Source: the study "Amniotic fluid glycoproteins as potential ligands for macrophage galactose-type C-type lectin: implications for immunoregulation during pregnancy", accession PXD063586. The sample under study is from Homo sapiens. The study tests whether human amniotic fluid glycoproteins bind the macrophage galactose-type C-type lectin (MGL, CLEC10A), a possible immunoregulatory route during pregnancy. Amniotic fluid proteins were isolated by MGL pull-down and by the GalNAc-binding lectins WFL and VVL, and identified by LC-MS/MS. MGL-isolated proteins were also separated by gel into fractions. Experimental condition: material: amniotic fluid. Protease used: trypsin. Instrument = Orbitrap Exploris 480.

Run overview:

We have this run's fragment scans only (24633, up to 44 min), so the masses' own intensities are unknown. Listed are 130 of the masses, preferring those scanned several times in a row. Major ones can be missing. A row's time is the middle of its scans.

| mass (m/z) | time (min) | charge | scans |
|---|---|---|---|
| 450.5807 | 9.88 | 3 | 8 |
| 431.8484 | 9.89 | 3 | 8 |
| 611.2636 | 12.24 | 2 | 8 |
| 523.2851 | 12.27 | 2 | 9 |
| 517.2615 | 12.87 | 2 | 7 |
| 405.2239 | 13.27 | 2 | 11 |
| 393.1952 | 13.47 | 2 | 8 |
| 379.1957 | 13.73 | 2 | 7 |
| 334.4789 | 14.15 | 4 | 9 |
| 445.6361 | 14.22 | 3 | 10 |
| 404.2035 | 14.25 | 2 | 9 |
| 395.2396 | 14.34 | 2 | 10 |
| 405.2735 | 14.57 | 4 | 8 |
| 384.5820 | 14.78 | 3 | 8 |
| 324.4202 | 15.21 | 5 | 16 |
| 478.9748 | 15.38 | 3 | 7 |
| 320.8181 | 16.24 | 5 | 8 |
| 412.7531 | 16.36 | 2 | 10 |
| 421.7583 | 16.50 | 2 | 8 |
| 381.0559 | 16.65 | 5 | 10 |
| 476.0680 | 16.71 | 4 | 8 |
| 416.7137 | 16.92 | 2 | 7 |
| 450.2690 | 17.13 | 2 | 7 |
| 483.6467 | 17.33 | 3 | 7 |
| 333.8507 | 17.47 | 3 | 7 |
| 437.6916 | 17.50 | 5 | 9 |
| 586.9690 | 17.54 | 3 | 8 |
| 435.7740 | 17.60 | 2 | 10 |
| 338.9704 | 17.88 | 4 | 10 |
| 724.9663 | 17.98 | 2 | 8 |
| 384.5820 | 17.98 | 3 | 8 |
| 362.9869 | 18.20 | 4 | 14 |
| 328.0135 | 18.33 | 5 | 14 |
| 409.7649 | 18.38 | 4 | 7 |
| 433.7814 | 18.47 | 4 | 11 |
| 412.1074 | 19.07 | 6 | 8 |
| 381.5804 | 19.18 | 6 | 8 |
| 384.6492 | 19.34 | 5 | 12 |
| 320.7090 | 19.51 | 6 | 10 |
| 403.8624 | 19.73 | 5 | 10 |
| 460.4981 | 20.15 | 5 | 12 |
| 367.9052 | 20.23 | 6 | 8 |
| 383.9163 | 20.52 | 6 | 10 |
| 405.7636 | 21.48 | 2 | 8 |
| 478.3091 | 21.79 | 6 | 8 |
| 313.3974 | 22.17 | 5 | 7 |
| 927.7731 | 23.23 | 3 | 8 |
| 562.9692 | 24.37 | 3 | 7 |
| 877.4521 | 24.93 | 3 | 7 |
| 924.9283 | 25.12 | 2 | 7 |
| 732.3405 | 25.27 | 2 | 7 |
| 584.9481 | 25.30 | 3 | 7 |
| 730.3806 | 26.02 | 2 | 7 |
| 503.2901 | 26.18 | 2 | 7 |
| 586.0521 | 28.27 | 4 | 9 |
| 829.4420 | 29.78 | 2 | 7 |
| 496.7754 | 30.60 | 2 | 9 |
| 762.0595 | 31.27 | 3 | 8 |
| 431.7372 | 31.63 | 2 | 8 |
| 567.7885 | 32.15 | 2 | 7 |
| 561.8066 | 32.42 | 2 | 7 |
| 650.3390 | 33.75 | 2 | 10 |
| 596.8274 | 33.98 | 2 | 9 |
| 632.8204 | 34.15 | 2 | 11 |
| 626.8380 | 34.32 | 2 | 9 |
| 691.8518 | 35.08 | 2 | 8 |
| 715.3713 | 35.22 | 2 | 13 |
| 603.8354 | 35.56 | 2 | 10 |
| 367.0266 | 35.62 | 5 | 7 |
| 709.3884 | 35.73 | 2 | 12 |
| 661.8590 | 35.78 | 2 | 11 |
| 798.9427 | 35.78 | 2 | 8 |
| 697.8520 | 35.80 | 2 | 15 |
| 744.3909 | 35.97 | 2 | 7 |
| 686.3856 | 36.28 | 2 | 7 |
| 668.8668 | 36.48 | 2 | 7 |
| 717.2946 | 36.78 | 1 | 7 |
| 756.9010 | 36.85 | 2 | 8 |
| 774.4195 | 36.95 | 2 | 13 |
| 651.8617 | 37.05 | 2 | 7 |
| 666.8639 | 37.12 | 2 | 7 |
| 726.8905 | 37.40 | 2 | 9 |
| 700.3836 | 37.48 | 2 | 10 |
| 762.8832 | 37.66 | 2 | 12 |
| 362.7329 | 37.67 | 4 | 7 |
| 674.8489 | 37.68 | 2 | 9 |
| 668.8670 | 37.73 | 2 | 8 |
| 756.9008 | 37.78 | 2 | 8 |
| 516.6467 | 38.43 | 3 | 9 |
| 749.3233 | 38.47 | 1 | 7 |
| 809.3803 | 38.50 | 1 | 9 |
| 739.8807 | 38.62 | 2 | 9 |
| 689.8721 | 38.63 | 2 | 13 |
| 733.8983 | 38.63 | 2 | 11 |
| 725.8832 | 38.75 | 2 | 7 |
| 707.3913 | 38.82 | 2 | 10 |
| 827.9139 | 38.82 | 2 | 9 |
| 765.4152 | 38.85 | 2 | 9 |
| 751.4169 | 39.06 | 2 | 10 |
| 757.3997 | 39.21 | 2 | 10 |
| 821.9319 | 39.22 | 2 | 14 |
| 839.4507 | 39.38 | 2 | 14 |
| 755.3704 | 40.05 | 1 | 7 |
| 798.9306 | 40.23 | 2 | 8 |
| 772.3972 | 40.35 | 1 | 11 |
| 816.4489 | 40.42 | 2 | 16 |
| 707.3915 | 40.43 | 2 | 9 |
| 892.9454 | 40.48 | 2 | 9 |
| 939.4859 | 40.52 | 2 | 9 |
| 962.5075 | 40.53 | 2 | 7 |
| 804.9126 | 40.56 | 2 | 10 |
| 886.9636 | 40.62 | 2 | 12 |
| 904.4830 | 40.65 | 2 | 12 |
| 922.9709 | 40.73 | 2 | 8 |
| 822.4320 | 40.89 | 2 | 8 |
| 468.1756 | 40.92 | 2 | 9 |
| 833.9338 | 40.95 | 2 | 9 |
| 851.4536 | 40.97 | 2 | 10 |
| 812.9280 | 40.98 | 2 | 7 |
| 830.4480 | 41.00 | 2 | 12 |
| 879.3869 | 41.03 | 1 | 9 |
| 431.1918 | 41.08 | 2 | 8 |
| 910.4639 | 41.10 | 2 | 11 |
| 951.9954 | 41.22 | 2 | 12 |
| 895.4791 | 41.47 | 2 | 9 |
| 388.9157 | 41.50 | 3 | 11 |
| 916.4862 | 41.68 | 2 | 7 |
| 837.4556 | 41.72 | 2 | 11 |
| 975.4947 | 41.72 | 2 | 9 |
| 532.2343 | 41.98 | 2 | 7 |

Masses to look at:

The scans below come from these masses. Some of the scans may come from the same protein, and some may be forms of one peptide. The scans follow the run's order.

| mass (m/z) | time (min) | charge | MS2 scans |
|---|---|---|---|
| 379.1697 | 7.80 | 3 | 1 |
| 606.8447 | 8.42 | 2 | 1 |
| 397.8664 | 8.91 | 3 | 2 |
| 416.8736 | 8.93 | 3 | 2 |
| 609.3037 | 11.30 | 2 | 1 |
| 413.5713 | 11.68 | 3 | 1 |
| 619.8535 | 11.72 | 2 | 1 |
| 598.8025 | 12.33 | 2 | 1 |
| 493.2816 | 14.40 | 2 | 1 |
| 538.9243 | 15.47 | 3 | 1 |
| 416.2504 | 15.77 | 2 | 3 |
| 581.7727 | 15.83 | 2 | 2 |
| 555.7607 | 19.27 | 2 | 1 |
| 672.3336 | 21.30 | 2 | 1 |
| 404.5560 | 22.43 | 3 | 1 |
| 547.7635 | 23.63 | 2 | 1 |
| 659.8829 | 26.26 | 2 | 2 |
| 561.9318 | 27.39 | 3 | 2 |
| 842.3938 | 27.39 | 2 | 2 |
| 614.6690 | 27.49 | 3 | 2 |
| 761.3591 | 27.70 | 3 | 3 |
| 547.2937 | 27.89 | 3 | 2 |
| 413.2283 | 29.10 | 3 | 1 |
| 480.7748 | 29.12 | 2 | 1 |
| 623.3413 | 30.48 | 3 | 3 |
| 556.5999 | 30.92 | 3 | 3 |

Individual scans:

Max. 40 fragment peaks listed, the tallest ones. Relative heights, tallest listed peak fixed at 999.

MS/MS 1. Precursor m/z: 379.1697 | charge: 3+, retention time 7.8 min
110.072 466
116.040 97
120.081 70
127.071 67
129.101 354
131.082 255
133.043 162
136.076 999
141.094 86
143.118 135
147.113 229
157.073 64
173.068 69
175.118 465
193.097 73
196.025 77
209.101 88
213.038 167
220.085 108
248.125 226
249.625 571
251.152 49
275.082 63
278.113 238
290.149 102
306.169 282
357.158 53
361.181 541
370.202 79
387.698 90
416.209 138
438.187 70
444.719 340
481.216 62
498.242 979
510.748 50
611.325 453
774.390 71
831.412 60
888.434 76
Peak labels:
y1 +R	175.118
y2 +D	290.149
y3 +A	361.181
y4 +H	498.242
y4^2	249.625
y5 +L	611.325
y5^2	306.169
y6 +Y	774.390
y6^2	387.698
y7 +G	831.412
y7^2	416.209
y8 +G	888.434
y8^2	444.719
y4-NH3	481.216
internal HA	209.101
internal LH	251.152
internal C(cam)GG	275.082
internal GGY	278.113
imm H	110.072
imm C(cam)	133.043
imm Y	136.076
Candidates, best first:
  SC(cam)GGYLHADR (prob. 99%)

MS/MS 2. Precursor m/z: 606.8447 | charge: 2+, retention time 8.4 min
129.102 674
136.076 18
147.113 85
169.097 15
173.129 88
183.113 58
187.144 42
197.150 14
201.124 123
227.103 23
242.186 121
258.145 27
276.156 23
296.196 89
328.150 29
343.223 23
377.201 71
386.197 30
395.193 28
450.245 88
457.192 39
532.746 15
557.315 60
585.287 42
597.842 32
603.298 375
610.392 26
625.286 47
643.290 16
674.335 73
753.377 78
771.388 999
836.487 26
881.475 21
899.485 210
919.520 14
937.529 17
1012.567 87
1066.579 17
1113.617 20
Peak labels:
y1 +K	147.113
y2 +E	276.156
y3 +T	377.201
y5 +PE	603.298
y6 +A	674.335
y7 +P	771.388
y7^2	386.197
y8 +K	899.485
y8^2	450.245
y9 +I	1012.567
y10 +T	1113.617
y10^2	557.315
b2 +VT	201.124
b6	610.392
b8 +PE	836.487
b9 +T	937.529
b10 +E	1066.579
y1-H2O	129.102
y2-H2O	258.145
y5-H2O	585.287
y7-H2O	753.377
y8-H2O	881.475
b2-H2O	183.113
b3-H2O	296.196
b9-H2O	919.520
a2	173.129
prec-H2O^2	597.842
internal PA	169.097
internal PE	227.103
internal IK	242.186
internal PET	328.150
internal PAPE	395.193
internal PETE	457.192
internal PAPETE	625.286
Candidates, best first:
  VTIKPAPETEK (prob. 99%)

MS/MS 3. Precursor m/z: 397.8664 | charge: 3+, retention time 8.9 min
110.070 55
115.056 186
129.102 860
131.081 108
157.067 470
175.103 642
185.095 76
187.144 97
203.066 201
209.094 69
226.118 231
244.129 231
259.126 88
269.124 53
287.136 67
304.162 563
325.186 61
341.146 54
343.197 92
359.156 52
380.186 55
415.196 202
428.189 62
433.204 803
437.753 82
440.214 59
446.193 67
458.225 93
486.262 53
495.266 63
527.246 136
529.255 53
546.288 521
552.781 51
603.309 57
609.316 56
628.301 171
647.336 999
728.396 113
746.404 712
Peak labels:
y2 +ER	304.162
y3 +E	433.204
y4 +L	546.288
y5 +T	647.336
y6 +V	746.404
y7^2 +K	437.753
y8^2 +D	495.266
y9^2 +D	552.781
b2 +SD	203.066
b4 +DK	446.193
y2-NH3	287.136
y3-H2O	415.196
y6-H2O	728.396
y8-H2O^2	486.262
b5-H2O	527.246
internal DK	244.129
internal DKV	343.197
internal DDK	359.156
internal DDKV	458.225
Candidates, best first:
  SDDKVTLEER (prob. 99%)

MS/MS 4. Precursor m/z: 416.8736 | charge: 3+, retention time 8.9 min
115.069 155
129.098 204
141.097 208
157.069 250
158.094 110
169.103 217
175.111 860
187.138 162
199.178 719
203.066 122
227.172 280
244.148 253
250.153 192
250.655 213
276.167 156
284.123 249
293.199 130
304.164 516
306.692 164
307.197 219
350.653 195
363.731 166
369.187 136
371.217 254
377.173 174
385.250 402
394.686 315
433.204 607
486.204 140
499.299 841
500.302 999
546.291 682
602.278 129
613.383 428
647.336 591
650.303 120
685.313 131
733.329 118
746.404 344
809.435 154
Relative to scan 3, the neutral mass is about 57.02 Da heavier. The peaks in common include that scan's b2, y2, y3, y4, y5 and y6.
Peak labels:
y2 +ER	304.164
y3 +E	433.204
y4 +L	546.291
y5 +T	647.336
y6 +V	746.404
b2 +SD	203.066
b5 +DK(cam)V	602.278
y1-NH3	158.094
b6-H2O	685.313
Candidates, best first:
  SDDK(cam)VTLEER (prob. 55%)
  SDD(cam)KVTLEER (prob. 10%)
Same sequence; the site is what is uncertain.

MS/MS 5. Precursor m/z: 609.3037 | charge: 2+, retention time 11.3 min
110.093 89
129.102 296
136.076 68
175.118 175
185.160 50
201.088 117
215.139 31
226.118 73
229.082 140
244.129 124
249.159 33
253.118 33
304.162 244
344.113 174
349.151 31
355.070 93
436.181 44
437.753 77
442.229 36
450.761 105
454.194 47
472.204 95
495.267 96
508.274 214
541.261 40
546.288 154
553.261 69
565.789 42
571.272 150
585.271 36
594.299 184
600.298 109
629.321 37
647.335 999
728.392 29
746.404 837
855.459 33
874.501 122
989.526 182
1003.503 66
Relative to scan 3, the neutral mass is about 26.02 Da heavier. The peaks in common include that scan's y2, y4, y5, y6, y7^2 and y8^2. Moved by the same mass: that scan's b2 to 229.082, b4 to 472.204.
Peak labels:
y1 +R	175.118
y2 +E	304.162
y4 +LE	546.288
y5 +T	647.335
y6 +V	746.404
y7 +K	874.501
y7^2	437.753
y8 +D	989.526
y8^2	495.267
b2 +(+26)-SD	229.082
b3 +D	344.113
b4 +K	472.204
b5 +V	571.272
y5-H2O	629.321
y6-H2O	728.392
b4-H2O	454.194
b5-H2O	553.261
a2	201.088
prec-H2O^2	600.298
internal TL	215.139
internal DK	244.129
Candidates, best first:
  (+26)-SDDKVTLEER (prob. 80%)

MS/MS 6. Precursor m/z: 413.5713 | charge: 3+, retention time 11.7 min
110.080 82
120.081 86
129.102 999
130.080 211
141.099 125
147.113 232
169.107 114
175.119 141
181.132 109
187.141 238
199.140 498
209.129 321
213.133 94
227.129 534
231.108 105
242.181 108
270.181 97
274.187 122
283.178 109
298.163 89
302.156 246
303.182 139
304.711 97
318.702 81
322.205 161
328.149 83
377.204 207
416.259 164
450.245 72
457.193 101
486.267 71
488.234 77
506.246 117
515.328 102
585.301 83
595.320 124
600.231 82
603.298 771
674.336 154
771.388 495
Compared with scan 2, the neutral mass is about 26.02 Da heavier. The peaks in common include that scan's y1, y3, y5, y6, y7 and y8^2.
Peak labels:
y1 +K	147.113
y3 +TE	377.204
y4 +E	506.246
y5 +P	603.298
y5^2	302.156
y6 +A	674.336
y7 +P	771.388
y8^2 +K	450.245
y1-H2O	129.102
y4-H2O	488.234
b2-H2O	209.129
b5-H2O^2	274.187
internal PET	328.149
internal PETE	457.193
Candidates, best first:
  (+26)-VTIKPAPETEK (prob. 90%)

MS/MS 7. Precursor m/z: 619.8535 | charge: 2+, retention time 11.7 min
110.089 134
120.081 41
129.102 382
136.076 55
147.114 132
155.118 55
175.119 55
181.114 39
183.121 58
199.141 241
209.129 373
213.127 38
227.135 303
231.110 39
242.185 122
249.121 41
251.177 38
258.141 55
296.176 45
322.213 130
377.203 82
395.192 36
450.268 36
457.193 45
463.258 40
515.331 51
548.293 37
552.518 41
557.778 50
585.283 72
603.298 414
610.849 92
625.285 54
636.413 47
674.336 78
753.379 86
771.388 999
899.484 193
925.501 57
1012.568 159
Same neutral mass as scan 6, in a different charge state and at about the same time. Shared peaks include that scan's y1, y3, y5, y6 and y7.
Peak labels:
y1 +K	147.114
y3 +TE	377.203
y5 +PE	603.298
y6 +A	674.336
y7 +P	771.388
y8 +K	899.484
y9 +I	1012.568
b6	636.413
y1-H2O	129.102
y5-H2O	585.283
y7-H2O	753.379
b2-H2O	209.129
b3-H2O	322.213
prec-H2O^2	610.849
internal IK	242.185
internal PAPE	395.192
internal PETE	457.193
internal PAPETE	625.285
Candidates, best first:
  (+26)-VTIKPAPETEK (prob. 85%)

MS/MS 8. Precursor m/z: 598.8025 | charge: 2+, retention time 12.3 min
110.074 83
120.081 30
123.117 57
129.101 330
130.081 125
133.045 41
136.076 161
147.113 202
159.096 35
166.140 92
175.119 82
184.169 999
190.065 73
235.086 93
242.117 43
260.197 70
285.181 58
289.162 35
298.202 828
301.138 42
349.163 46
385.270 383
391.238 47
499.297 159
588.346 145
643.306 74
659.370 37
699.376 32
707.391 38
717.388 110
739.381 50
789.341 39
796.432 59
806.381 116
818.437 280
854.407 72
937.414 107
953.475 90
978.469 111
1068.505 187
Peak labels:
y1 +K	147.113
y2 +I	260.197
y3 +M	391.238
y6 +NAY	739.381
y7 +D	854.407
y8 +V	953.475
y9 +D	1068.505
b6	643.306
b8 +YM	937.414
y1-H2O	129.101
b7-NH3	789.341
imm Y	136.076
Candidates, best first:
  KDVDNAYMIK (prob. 99%)

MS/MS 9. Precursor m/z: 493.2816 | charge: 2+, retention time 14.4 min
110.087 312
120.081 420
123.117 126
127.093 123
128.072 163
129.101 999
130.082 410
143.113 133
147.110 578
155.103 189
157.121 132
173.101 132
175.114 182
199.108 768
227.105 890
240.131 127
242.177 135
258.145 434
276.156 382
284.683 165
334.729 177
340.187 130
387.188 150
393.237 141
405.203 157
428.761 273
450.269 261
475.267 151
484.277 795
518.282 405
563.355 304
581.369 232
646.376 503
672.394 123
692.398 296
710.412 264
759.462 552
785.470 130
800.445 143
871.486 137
Peak labels:
y1 +K	147.110
y2 +E	276.156
y3 +E	405.203
y4 +L	518.282
y5 +K	646.376
y6 +L	759.462
b2 +(+26)-EA	227.105
b3 +L	340.187
b5 +KL	581.369
b6 +E	710.412
y1-H2O	129.101
y2-H2O	258.145
y3-H2O	387.188
b4-H2O	450.269
b5-H2O	563.355
b6-H2O	692.398
a1	128.072
a2	199.108
prec-H2O^2	484.277
Candidates, best first:
  (+26)-EALKLEEK (prob. 80%)

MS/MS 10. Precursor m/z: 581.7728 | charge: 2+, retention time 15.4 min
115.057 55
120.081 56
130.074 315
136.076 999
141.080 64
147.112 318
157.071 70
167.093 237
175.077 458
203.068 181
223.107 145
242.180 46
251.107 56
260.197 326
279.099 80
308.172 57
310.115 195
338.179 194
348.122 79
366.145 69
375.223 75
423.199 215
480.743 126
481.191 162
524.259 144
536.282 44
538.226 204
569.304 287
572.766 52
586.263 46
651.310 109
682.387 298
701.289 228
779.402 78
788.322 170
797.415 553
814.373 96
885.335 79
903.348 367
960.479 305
Peak labels:
y1 +K	147.112
y2 +L	260.197
y3 +D	375.223
y9	960.479
y9^2	480.743
y10^2 +S	524.259
b2 +DS	203.068
b8	788.322
b9 +D	903.348
b9-H2O	885.335
prec-H2O^2	572.766
Candidates, best first:
  DSNKDGNGDLK (prob. 65%)

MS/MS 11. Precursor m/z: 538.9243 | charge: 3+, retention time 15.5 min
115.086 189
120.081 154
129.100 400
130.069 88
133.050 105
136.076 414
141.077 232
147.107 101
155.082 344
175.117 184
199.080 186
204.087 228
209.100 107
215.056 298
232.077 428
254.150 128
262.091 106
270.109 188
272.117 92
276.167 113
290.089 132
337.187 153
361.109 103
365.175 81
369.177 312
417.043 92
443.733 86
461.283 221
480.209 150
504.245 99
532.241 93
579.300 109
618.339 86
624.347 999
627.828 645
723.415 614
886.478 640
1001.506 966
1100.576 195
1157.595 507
Peak labels:
y1 +R	175.117
y2 +T	276.167
y3 +K(cam)	461.283
y4 +Y	624.347
y5 +V	723.415
y6 +Y	886.478
y7 +D	1001.506
y8 +V	1100.576
y9 +G	1157.595
y9^2	579.300
y10^2 +P	627.828
b2 +AC(cam)	232.077
internal PG	155.082
internal PGV	254.150
internal PGVD	369.177
internal PGVDY	532.241
imm Y	136.076
Candidates, best first:
  AC(cam)EPGVDYVYK(cam)TR (prob. 90%)

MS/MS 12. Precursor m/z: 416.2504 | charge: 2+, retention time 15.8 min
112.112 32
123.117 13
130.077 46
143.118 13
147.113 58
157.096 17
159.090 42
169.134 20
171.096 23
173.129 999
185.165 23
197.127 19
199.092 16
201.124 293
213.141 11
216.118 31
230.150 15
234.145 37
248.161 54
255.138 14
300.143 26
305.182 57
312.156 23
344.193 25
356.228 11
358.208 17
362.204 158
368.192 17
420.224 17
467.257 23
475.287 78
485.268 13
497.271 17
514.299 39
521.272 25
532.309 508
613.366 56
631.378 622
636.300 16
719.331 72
Peak labels:
y1 +K	147.113
y2 +T	248.161
y3 +G	305.182
y4 +G	362.204
y5 +L	475.287
y6 +G	532.309
y7 +V	631.378
b2 +SL	201.124
y2-H2O	230.150
y4-H2O	344.193
y6-H2O	514.299
y7-H2O	613.366
a2	173.129
internal VG	157.096
Candidates, best first:
  SLVGLGGTK (prob. 99%)

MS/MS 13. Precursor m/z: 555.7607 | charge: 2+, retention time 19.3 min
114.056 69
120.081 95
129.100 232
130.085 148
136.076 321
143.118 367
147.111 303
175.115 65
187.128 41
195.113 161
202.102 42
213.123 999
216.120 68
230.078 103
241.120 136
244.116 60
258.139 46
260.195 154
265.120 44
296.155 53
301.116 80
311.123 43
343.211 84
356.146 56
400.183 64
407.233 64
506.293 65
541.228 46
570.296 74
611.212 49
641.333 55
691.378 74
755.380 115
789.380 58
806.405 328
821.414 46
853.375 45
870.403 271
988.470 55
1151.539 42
Peak labels:
y1 +K	147.111
y2 +I	260.195
y3 +M(ox)	407.233
y4 +Y	570.296
y5 +A	641.333
y6 +N	755.380
y7 +D	870.403
b2 +(+26)-DV	241.120
b3 +D	356.146
b5 +NA	541.228
y1-NH3	130.085
y6-CH4SO	691.378
y7-CH4SO	806.405
y7-NH3	853.375
a1	114.056
a2	213.123
internal DN	230.078
internal DNA	301.116
internal VDNA	400.183
imm Y	136.076
Candidates, best first:
  (+26)-DVDNAYM(ox)IK (prob. 85%)

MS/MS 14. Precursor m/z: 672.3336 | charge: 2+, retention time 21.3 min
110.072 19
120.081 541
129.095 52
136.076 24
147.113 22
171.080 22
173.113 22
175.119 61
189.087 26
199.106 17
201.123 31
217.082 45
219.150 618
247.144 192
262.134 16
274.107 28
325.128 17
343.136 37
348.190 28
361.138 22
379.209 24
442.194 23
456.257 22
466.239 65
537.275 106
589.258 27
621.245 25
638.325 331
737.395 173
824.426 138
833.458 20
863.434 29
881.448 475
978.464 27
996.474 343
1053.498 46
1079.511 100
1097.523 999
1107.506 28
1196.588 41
Peak labels:
y1 +R	175.119
y3 +GF	379.209
y4 +S	466.239
y5 +A	537.275
y6 +T	638.325
y7 +V	737.395
y8 +S	824.426
y9 +G	881.448
y10 +D	996.474
y11 +T	1097.523
y12 +V	1196.588
b2 +FV	247.144
b3 +T	348.190
y9-H2O	863.434
y10-H2O	978.464
y11-H2O	1079.511
b6-H2O	589.258
a2	219.150
internal TD-CO	189.087
internal VT	201.123
internal TD	217.082
internal TDGS	361.138
imm F	120.081
Candidates, best first:
  FVTDGSVTASGFR (prob. 99%)

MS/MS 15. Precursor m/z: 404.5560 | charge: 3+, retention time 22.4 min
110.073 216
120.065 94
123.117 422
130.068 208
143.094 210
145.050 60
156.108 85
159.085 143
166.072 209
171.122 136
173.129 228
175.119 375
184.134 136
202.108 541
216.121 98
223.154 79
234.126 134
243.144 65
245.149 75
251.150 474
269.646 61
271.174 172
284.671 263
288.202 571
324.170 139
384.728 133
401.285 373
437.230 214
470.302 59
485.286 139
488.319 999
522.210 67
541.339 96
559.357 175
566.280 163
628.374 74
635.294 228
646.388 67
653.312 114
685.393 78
Peak labels:
y1 +R	175.119
y2 +L	288.202
y3 +L	401.285
y4 +S	488.319
y5 +A	559.357
y6 +S	646.388
b2 +IH	251.150
b3 +W	437.230
b5 +ES	653.312
y2-NH3	271.174
y6-H2O	628.374
b5-H2O	635.294
a2	223.154
imm H	110.073
Candidates, best first:
  IHWESASLLR (prob. 99%)

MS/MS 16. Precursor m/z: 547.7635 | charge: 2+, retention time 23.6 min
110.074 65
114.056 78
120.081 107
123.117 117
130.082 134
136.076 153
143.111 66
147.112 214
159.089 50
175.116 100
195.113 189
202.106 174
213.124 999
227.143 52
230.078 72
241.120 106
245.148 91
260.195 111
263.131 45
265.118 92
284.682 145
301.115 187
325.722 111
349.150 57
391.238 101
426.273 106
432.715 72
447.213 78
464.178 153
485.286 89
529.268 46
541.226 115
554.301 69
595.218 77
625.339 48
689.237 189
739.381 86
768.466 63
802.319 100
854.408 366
Relative to scan 13, the neutral mass is about 15.99 Da lighter. The peaks in common include that scan's b2, b5, y1 and y2. Moved by the same mass: that scan's y3 to 391.238, y4 to 554.301, y5 to 625.339, y6 to 739.381, y7 to 854.408.
Peak labels:
y1 +K	147.112
y2 +I	260.195
y3 +M	391.238
y4 +Y	554.301
y5 +A	625.339
y6 +N	739.381
y7 +D	854.408
b2 +(+26)-DV	241.120
b5 +DNA	541.226
a1	114.056
a2	213.124
internal DN	230.078
internal DNA	301.115
internal NAY	349.150
internal DNAY	464.178
imm Y	136.076
Candidates, best first:
  (+26)-DVDNAYMIK (prob. 85%)

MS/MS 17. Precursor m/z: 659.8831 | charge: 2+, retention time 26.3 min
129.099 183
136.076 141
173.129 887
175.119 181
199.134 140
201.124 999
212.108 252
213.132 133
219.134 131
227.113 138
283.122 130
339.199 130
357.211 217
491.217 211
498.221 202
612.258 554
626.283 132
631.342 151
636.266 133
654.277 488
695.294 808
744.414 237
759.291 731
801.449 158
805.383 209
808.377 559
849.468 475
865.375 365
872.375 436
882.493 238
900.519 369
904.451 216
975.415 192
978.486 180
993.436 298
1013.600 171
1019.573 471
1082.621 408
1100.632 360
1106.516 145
Relative to scan 12, the neutral mass is about 487.27 Da heavier. Shared peaks include scan 12's b2. Moved by the same mass: that scan's y4 to 849.468 (y9 here), y6 to 1019.573 (y11 here).
Peak labels:
y2 +IS	219.134
y9	849.468
y11 +GL	1019.573
b2 +SL	201.124
b4 +VG	357.211
b10	900.519
b11 +I	1013.600
b12 +S	1100.632
b4-H2O	339.199
b12-H2O	1082.621
a2	173.129
Candidates, best first:
  SLVGLGGTKSISIS (prob. 99%)

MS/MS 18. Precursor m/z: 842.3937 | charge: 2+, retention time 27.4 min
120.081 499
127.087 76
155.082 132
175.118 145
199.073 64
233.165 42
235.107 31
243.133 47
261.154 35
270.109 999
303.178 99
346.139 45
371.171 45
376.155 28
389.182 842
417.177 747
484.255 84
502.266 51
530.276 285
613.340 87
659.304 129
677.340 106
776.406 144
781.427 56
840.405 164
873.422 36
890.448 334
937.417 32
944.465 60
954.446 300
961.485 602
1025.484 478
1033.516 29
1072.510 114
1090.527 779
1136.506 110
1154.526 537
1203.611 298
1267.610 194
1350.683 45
Peak labels:
y1 +R	175.118
y2 +Q	303.178
y5 +M(ox)NL	677.340
y6 +Y	840.405
y7 +N	954.446
y8 +A	1025.484
y9 +E	1154.526
y10 +L	1267.610
b2 +(+26)-AG	155.082
b3 +D	270.109
b4 +F	417.177
b6 +LE	659.304
y5-CH4SO	613.340
y6-CH4SO	776.406
y7-CH4SO	890.448
y7-NH3	937.417
y8-CH4SO	961.485
y9-CH4SO	1090.527
y9-H2O	1136.506
y10-CH4SO	1203.611
y11-CH4SO	1350.683
a2	127.087
a4	389.182
internal LE	243.133
imm F	120.081
Candidates, best first:
  (+26)-AGDFLEANYM(ox)NLQR (prob. 85%)

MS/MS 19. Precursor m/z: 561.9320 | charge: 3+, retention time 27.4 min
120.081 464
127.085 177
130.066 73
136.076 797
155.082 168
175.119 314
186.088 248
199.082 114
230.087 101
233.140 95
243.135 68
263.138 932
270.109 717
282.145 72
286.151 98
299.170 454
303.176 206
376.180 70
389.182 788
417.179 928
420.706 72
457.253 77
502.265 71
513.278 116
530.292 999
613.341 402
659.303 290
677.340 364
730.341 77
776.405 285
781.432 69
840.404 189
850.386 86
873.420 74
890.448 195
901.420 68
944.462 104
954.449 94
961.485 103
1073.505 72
Same neutral mass as scan 18, at another charge and at about the same time. Recurring here: scan 18's b3, b4, b6, y1, y2, y5, y6 and y7.
Peak labels:
y1 +R	175.119
y2 +Q	303.176
y5 +M(ox)NL	677.340
y6 +Y	840.404
y6^2	420.706
y7 +N	954.449
b2 +(+26)-AG	155.082
b3 +D	270.109
b4 +F	417.179
b6 +LE	659.303
b7 +A	730.341
y2-NH3	286.151
y4-NH3	513.278
y5-CH4SO	613.341
y6-CH4SO	776.405
y7-CH4SO	890.448
y8-CH4SO	961.485
a2	127.085
a4	389.182
internal AN	186.088
internal LE	243.135
imm F	120.081
imm Y	136.076
Candidates, best first:
  (+26)-AGDFLEANYM(ox)NLQR (prob. 90%)

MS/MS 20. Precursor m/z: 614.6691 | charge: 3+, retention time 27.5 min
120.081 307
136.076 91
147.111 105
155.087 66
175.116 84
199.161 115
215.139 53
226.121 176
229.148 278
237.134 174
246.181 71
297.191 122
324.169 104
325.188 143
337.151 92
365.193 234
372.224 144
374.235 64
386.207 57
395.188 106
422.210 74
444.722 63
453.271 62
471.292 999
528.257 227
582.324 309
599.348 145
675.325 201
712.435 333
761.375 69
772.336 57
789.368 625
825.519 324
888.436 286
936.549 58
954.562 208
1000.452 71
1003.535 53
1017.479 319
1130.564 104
Peak labels:
y1 +K	147.111
y2 +V	246.181
y5 +PGA	471.292
y6 +Q	599.348
y7 +I	712.435
y8 +L	825.519
y9 +E	954.562
b2 +VH	237.134
b3 +Q	365.193
b4 +Y	528.257
b5 +F	675.325
b6 +N	789.368
b6^2	395.188
b7 +V	888.436
b7^2	444.722
b8 +E	1017.479
b9 +L	1130.564
y6-NH3	582.324
y9-H2O	936.549
b6-NH3	772.336
b8-NH3	1000.452
a6	761.375
internal QP	226.121
internal PGAV	325.188
imm F	120.081
imm Y	136.076
Candidates, best first:
  VHQYFNVELIQPGAVK (prob. 99%)

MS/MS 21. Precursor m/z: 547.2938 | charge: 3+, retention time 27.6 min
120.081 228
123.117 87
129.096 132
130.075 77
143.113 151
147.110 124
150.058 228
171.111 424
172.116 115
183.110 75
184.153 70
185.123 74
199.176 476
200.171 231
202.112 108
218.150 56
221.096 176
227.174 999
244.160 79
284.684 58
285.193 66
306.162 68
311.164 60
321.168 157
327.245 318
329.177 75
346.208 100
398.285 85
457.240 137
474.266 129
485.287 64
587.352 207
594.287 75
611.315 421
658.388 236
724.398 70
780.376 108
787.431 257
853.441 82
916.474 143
Peak labels:
y2 +AK	218.150
y3 +Q	346.208
y4 +Q	474.266
y5 +L	587.352
y6 +A	658.388
y7 +E	787.431
y8 +E	916.474
b5	611.315
b5^2	306.162
b6 +L	724.398
b7 +E	853.441
y4-NH3	457.240
b3-NH3^2	183.110
b5-NH3	594.287
Candidates, best first:
  (+26)-NKLNDLEEALQQAK (prob. 85%)

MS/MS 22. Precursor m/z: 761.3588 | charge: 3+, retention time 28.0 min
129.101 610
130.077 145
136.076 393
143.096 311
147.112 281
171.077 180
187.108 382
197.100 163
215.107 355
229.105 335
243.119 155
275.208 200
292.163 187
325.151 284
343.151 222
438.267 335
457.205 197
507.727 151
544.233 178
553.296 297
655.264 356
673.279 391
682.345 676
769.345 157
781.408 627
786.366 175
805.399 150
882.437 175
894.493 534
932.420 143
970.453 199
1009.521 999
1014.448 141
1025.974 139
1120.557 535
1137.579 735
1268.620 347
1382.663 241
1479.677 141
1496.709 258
Peak labels:
y1 +K	147.112
y2 +K	275.208
y3 +Y	438.267
y4 +D	553.296
y5 +E	682.345
y6 +V	781.408
y7 +L	894.493
y8 +D	1009.521
y9 +Q	1137.579
y10 +M	1268.620
y11 +N	1382.663
y12 +N	1496.709
y13^2 +L	805.399
y16^2 +NSE	970.453
b4	457.205
b5 +S	544.233
b6 +E	673.279
b7 +L	786.366
b9 +NN	1014.448
y1-H2O	129.101
y9-NH3	1120.557
y12-NH3	1479.677
y17-NH3^2	1025.974
b3-H2O	325.151
b6-H2O	655.264
a2	187.108
internal YK	292.163
imm Y	136.076
Candidates, best first:
  (+26)-TSQNSELNNMQDLVEDYKK (prob. 85%)

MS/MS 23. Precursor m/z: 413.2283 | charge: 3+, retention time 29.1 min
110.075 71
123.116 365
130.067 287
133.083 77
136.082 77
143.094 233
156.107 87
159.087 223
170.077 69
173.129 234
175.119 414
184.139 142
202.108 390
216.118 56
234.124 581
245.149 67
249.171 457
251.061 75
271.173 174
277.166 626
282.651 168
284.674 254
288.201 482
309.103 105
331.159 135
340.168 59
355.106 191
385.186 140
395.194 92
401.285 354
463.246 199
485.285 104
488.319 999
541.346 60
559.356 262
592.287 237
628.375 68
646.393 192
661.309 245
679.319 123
Against scan 15, the neutral mass is about 26.02 Da heavier. Recurring here: scan 15's y1, y2, y3, y4, y5 and y6. Moved by the same mass: scan 15's b2 to 277.166, b3 to 463.246, b5 to 679.319.
Peak labels:
y1 +R	175.119
y2 +L	288.201
y3 +L	401.285
y4 +S	488.319
y5 +A	559.356
y6 +S	646.393
b2 +(+26)-IH	277.166
b3 +W	463.246
b4 +E	592.287
b5 +S	679.319
b5^2	340.168
y5-H2O	541.346
y6-H2O	628.375
b5-H2O	661.309
b5-H2O^2	331.159
a2	249.171
Candidates, best first:
  (+26)-IHWESASLLR (prob. 90%)

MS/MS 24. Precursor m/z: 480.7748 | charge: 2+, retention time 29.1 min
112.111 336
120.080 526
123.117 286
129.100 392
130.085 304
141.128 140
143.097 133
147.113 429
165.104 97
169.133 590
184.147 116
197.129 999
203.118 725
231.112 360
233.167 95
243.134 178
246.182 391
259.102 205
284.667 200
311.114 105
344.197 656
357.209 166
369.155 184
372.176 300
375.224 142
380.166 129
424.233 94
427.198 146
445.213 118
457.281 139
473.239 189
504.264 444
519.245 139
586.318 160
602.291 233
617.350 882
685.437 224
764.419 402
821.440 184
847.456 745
Peak labels:
y1 +K	147.113
y2 +V	246.182
y3 +E	375.224
y4 +E	504.264
y5 +I	617.350
y6 +F	764.419
y7 +G	821.440
b2 +(+26)-IG	197.129
b3 +F	344.197
b4 +I	457.281
b5 +E	586.318
y1-NH3	130.085
a1	112.111
a2	169.133
internal IE	243.134
internal IEE	372.176
internal FIEE	519.245
imm F	120.080
Candidates, best first:
  (+26)-IGFIEEVK (prob. 85%)

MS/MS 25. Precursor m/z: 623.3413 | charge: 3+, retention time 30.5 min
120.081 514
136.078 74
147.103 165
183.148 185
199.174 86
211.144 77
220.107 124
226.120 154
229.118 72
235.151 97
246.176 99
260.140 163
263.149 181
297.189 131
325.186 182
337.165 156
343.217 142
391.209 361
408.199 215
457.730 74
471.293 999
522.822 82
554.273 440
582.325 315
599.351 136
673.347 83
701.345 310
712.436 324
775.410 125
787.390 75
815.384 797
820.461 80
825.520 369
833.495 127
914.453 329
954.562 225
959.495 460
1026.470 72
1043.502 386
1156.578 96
Compared with scan 20, this peptide measures about 26.02 Da heavier. The peaks in common include that scan's y5, y6, y7, y8 and y9. Moved by the same mass: that scan's b2 to 263.149, b3 to 391.209, b4 to 554.273, b5 to 701.345, b6 to 815.384.
Peak labels:
y5	471.293
y6 +Q	599.351
y7 +I	712.436
y8 +L	825.520
y9 +E	954.562
b2 +(+26)-VH	263.149
b3 +Q	391.209
b4 +Y	554.273
b5 +F	701.345
b6 +N	815.384
b6^2	408.199
b7 +V	914.453
b7^2	457.730
b8 +E	1043.502
b9 +L	1156.578
y6-NH3	582.325
b8-NH3	1026.470
a5	673.347
a6	787.390
internal QP	226.120
internal VE	229.118
internal PGAV	325.186
imm F	120.081
imm Y	136.078
Candidates, best first:
  (+26)-VHQYFNVELIQPGAVK (prob. 85%)

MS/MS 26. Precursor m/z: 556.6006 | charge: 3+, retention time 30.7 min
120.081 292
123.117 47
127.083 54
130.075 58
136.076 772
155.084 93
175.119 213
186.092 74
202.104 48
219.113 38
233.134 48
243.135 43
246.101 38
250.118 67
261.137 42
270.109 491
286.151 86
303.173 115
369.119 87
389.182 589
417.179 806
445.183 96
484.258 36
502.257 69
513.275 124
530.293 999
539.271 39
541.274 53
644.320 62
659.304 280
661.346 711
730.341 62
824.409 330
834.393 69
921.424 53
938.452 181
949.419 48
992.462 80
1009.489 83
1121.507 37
Against scan 18, this peptide measures about 15.99 Da lighter. Shared peaks include that scan's b2, b3, b4, b6 and y1. Shifted by that mass: scan 18's y5 to 661.346, y6 to 824.409, y7 to 938.452, y8 to 1009.489.
Peak labels:
y1 +R	175.119
y5	661.346
y6 +Y	824.409
y7 +N	938.452
y8 +A	1009.489
b2 +(+26)-AG	155.084
b3 +D	270.109
b4 +F	417.179
b6 +LE	659.304
b7 +A	730.341
y2-NH3	286.151
y4-NH3	513.275
y5-NH3	644.320
y7-NH3	921.424
y8-NH3	992.462
y9-NH3	1121.507
a4	389.182
prec^2	834.393
internal LE	243.135
imm F	120.081
imm Y	136.076
Candidates, best first:
  (+26)-AGDFLEANYMNLQR (prob. 90%)

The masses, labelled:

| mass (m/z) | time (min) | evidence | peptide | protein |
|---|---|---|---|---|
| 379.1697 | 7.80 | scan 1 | SC(cam)GGYLHADR | CUBN |
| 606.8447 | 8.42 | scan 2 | VTIKPAPETEK | C3 |
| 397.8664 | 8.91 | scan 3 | SDDKVTLEER | C3 |
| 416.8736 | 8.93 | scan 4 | SDDK(cam)VTLEER (uncertain) | C3, if the peptide is right |
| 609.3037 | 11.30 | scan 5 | (+26)-SDDKVTLEER (uncertain) | C3, if the peptide is right |
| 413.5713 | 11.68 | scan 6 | (+26)-VTIKPAPETEK | C3 |
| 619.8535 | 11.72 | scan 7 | (+26)-VTIKPAPETEK | C3 |
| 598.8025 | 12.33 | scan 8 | KDVDNAYMIK | KRT2 (or a close relative), a contaminant |
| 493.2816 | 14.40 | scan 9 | (+26)-EALKLEEK (uncertain) | C3, if the peptide is right |
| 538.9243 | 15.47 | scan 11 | AC(cam)EPGVDYVYK(cam)TR | C3 |
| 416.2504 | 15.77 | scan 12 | SLVGLGGTK | KRT2 (or a close relative), a contaminant |
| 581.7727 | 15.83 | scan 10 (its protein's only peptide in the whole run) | DSNKDGNGDLK (uncertain) | SLC3A1, if the peptide is right (rests on one peptide) |
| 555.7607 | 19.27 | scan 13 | (+26)-DVDNAYM(ox)IK | KRT2 (or a close relative), a contaminant |
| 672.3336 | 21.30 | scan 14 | FVTDGSVTASGFR | CUBN |
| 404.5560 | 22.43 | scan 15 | IHWESASLLR | C3 |
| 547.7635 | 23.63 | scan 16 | (+26)-DVDNAYMIK | KRT2 (or a close relative), a contaminant |
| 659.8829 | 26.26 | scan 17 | SLVGLGGTKSISIS | KRT2 (or a close relative), a contaminant |
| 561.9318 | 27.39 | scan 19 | (+26)-AGDFLEANYM(ox)NLQR | C3 |
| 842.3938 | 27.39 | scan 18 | (+26)-AGDFLEANYM(ox)NLQR | C3 |
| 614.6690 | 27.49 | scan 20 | VHQYFNVELIQPGAVK | C3 |
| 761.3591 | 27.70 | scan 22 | (+26)-TSQNSELNNMQDLVEDYKK | KRT2 (or a close relative), a contaminant |
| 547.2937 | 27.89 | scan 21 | (+26)-NKLNDLEEALQQAK | KRT2 (or a close relative), a contaminant |
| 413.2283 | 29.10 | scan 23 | (+26)-IHWESASLLR | C3 |
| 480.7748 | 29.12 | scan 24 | (+26)-IGFIEEVK | SERPINB12 |
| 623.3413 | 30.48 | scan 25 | (+26)-VHQYFNVELIQPGAVK | C3 |
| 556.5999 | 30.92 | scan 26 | (+26)-AGDFLEANYMNLQR | C3 |

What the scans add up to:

- Scans 1 and 14: 2 peptides of Cubilin (CUBN, O60494). These scans cover residues 2091-2100 and 2430-2442 of its 3623 residues.
- Scans 2, 3, 6, 7, 11, 15, 18, 19, 20, 23, 25 and 26: 6 peptides of Complement C3 (C3, P01024). These scans cover residues 1172-1185, 1311-1320, 1365-1375, 1463-1478, 1523-1532 and 1536-1548 of its 1663 residues. Scans 4, 5 and 9 may belong here too.
- Scans 8, 12, 13, 16, 17, 21 and 22: 6 peptides of Keratin, type II cytoskeletal 2 epidermal (KRT2, P35908), a common contaminant. These scans cover residues 62-75, 248-266, 287-296 and 440-453 of its 639 residues.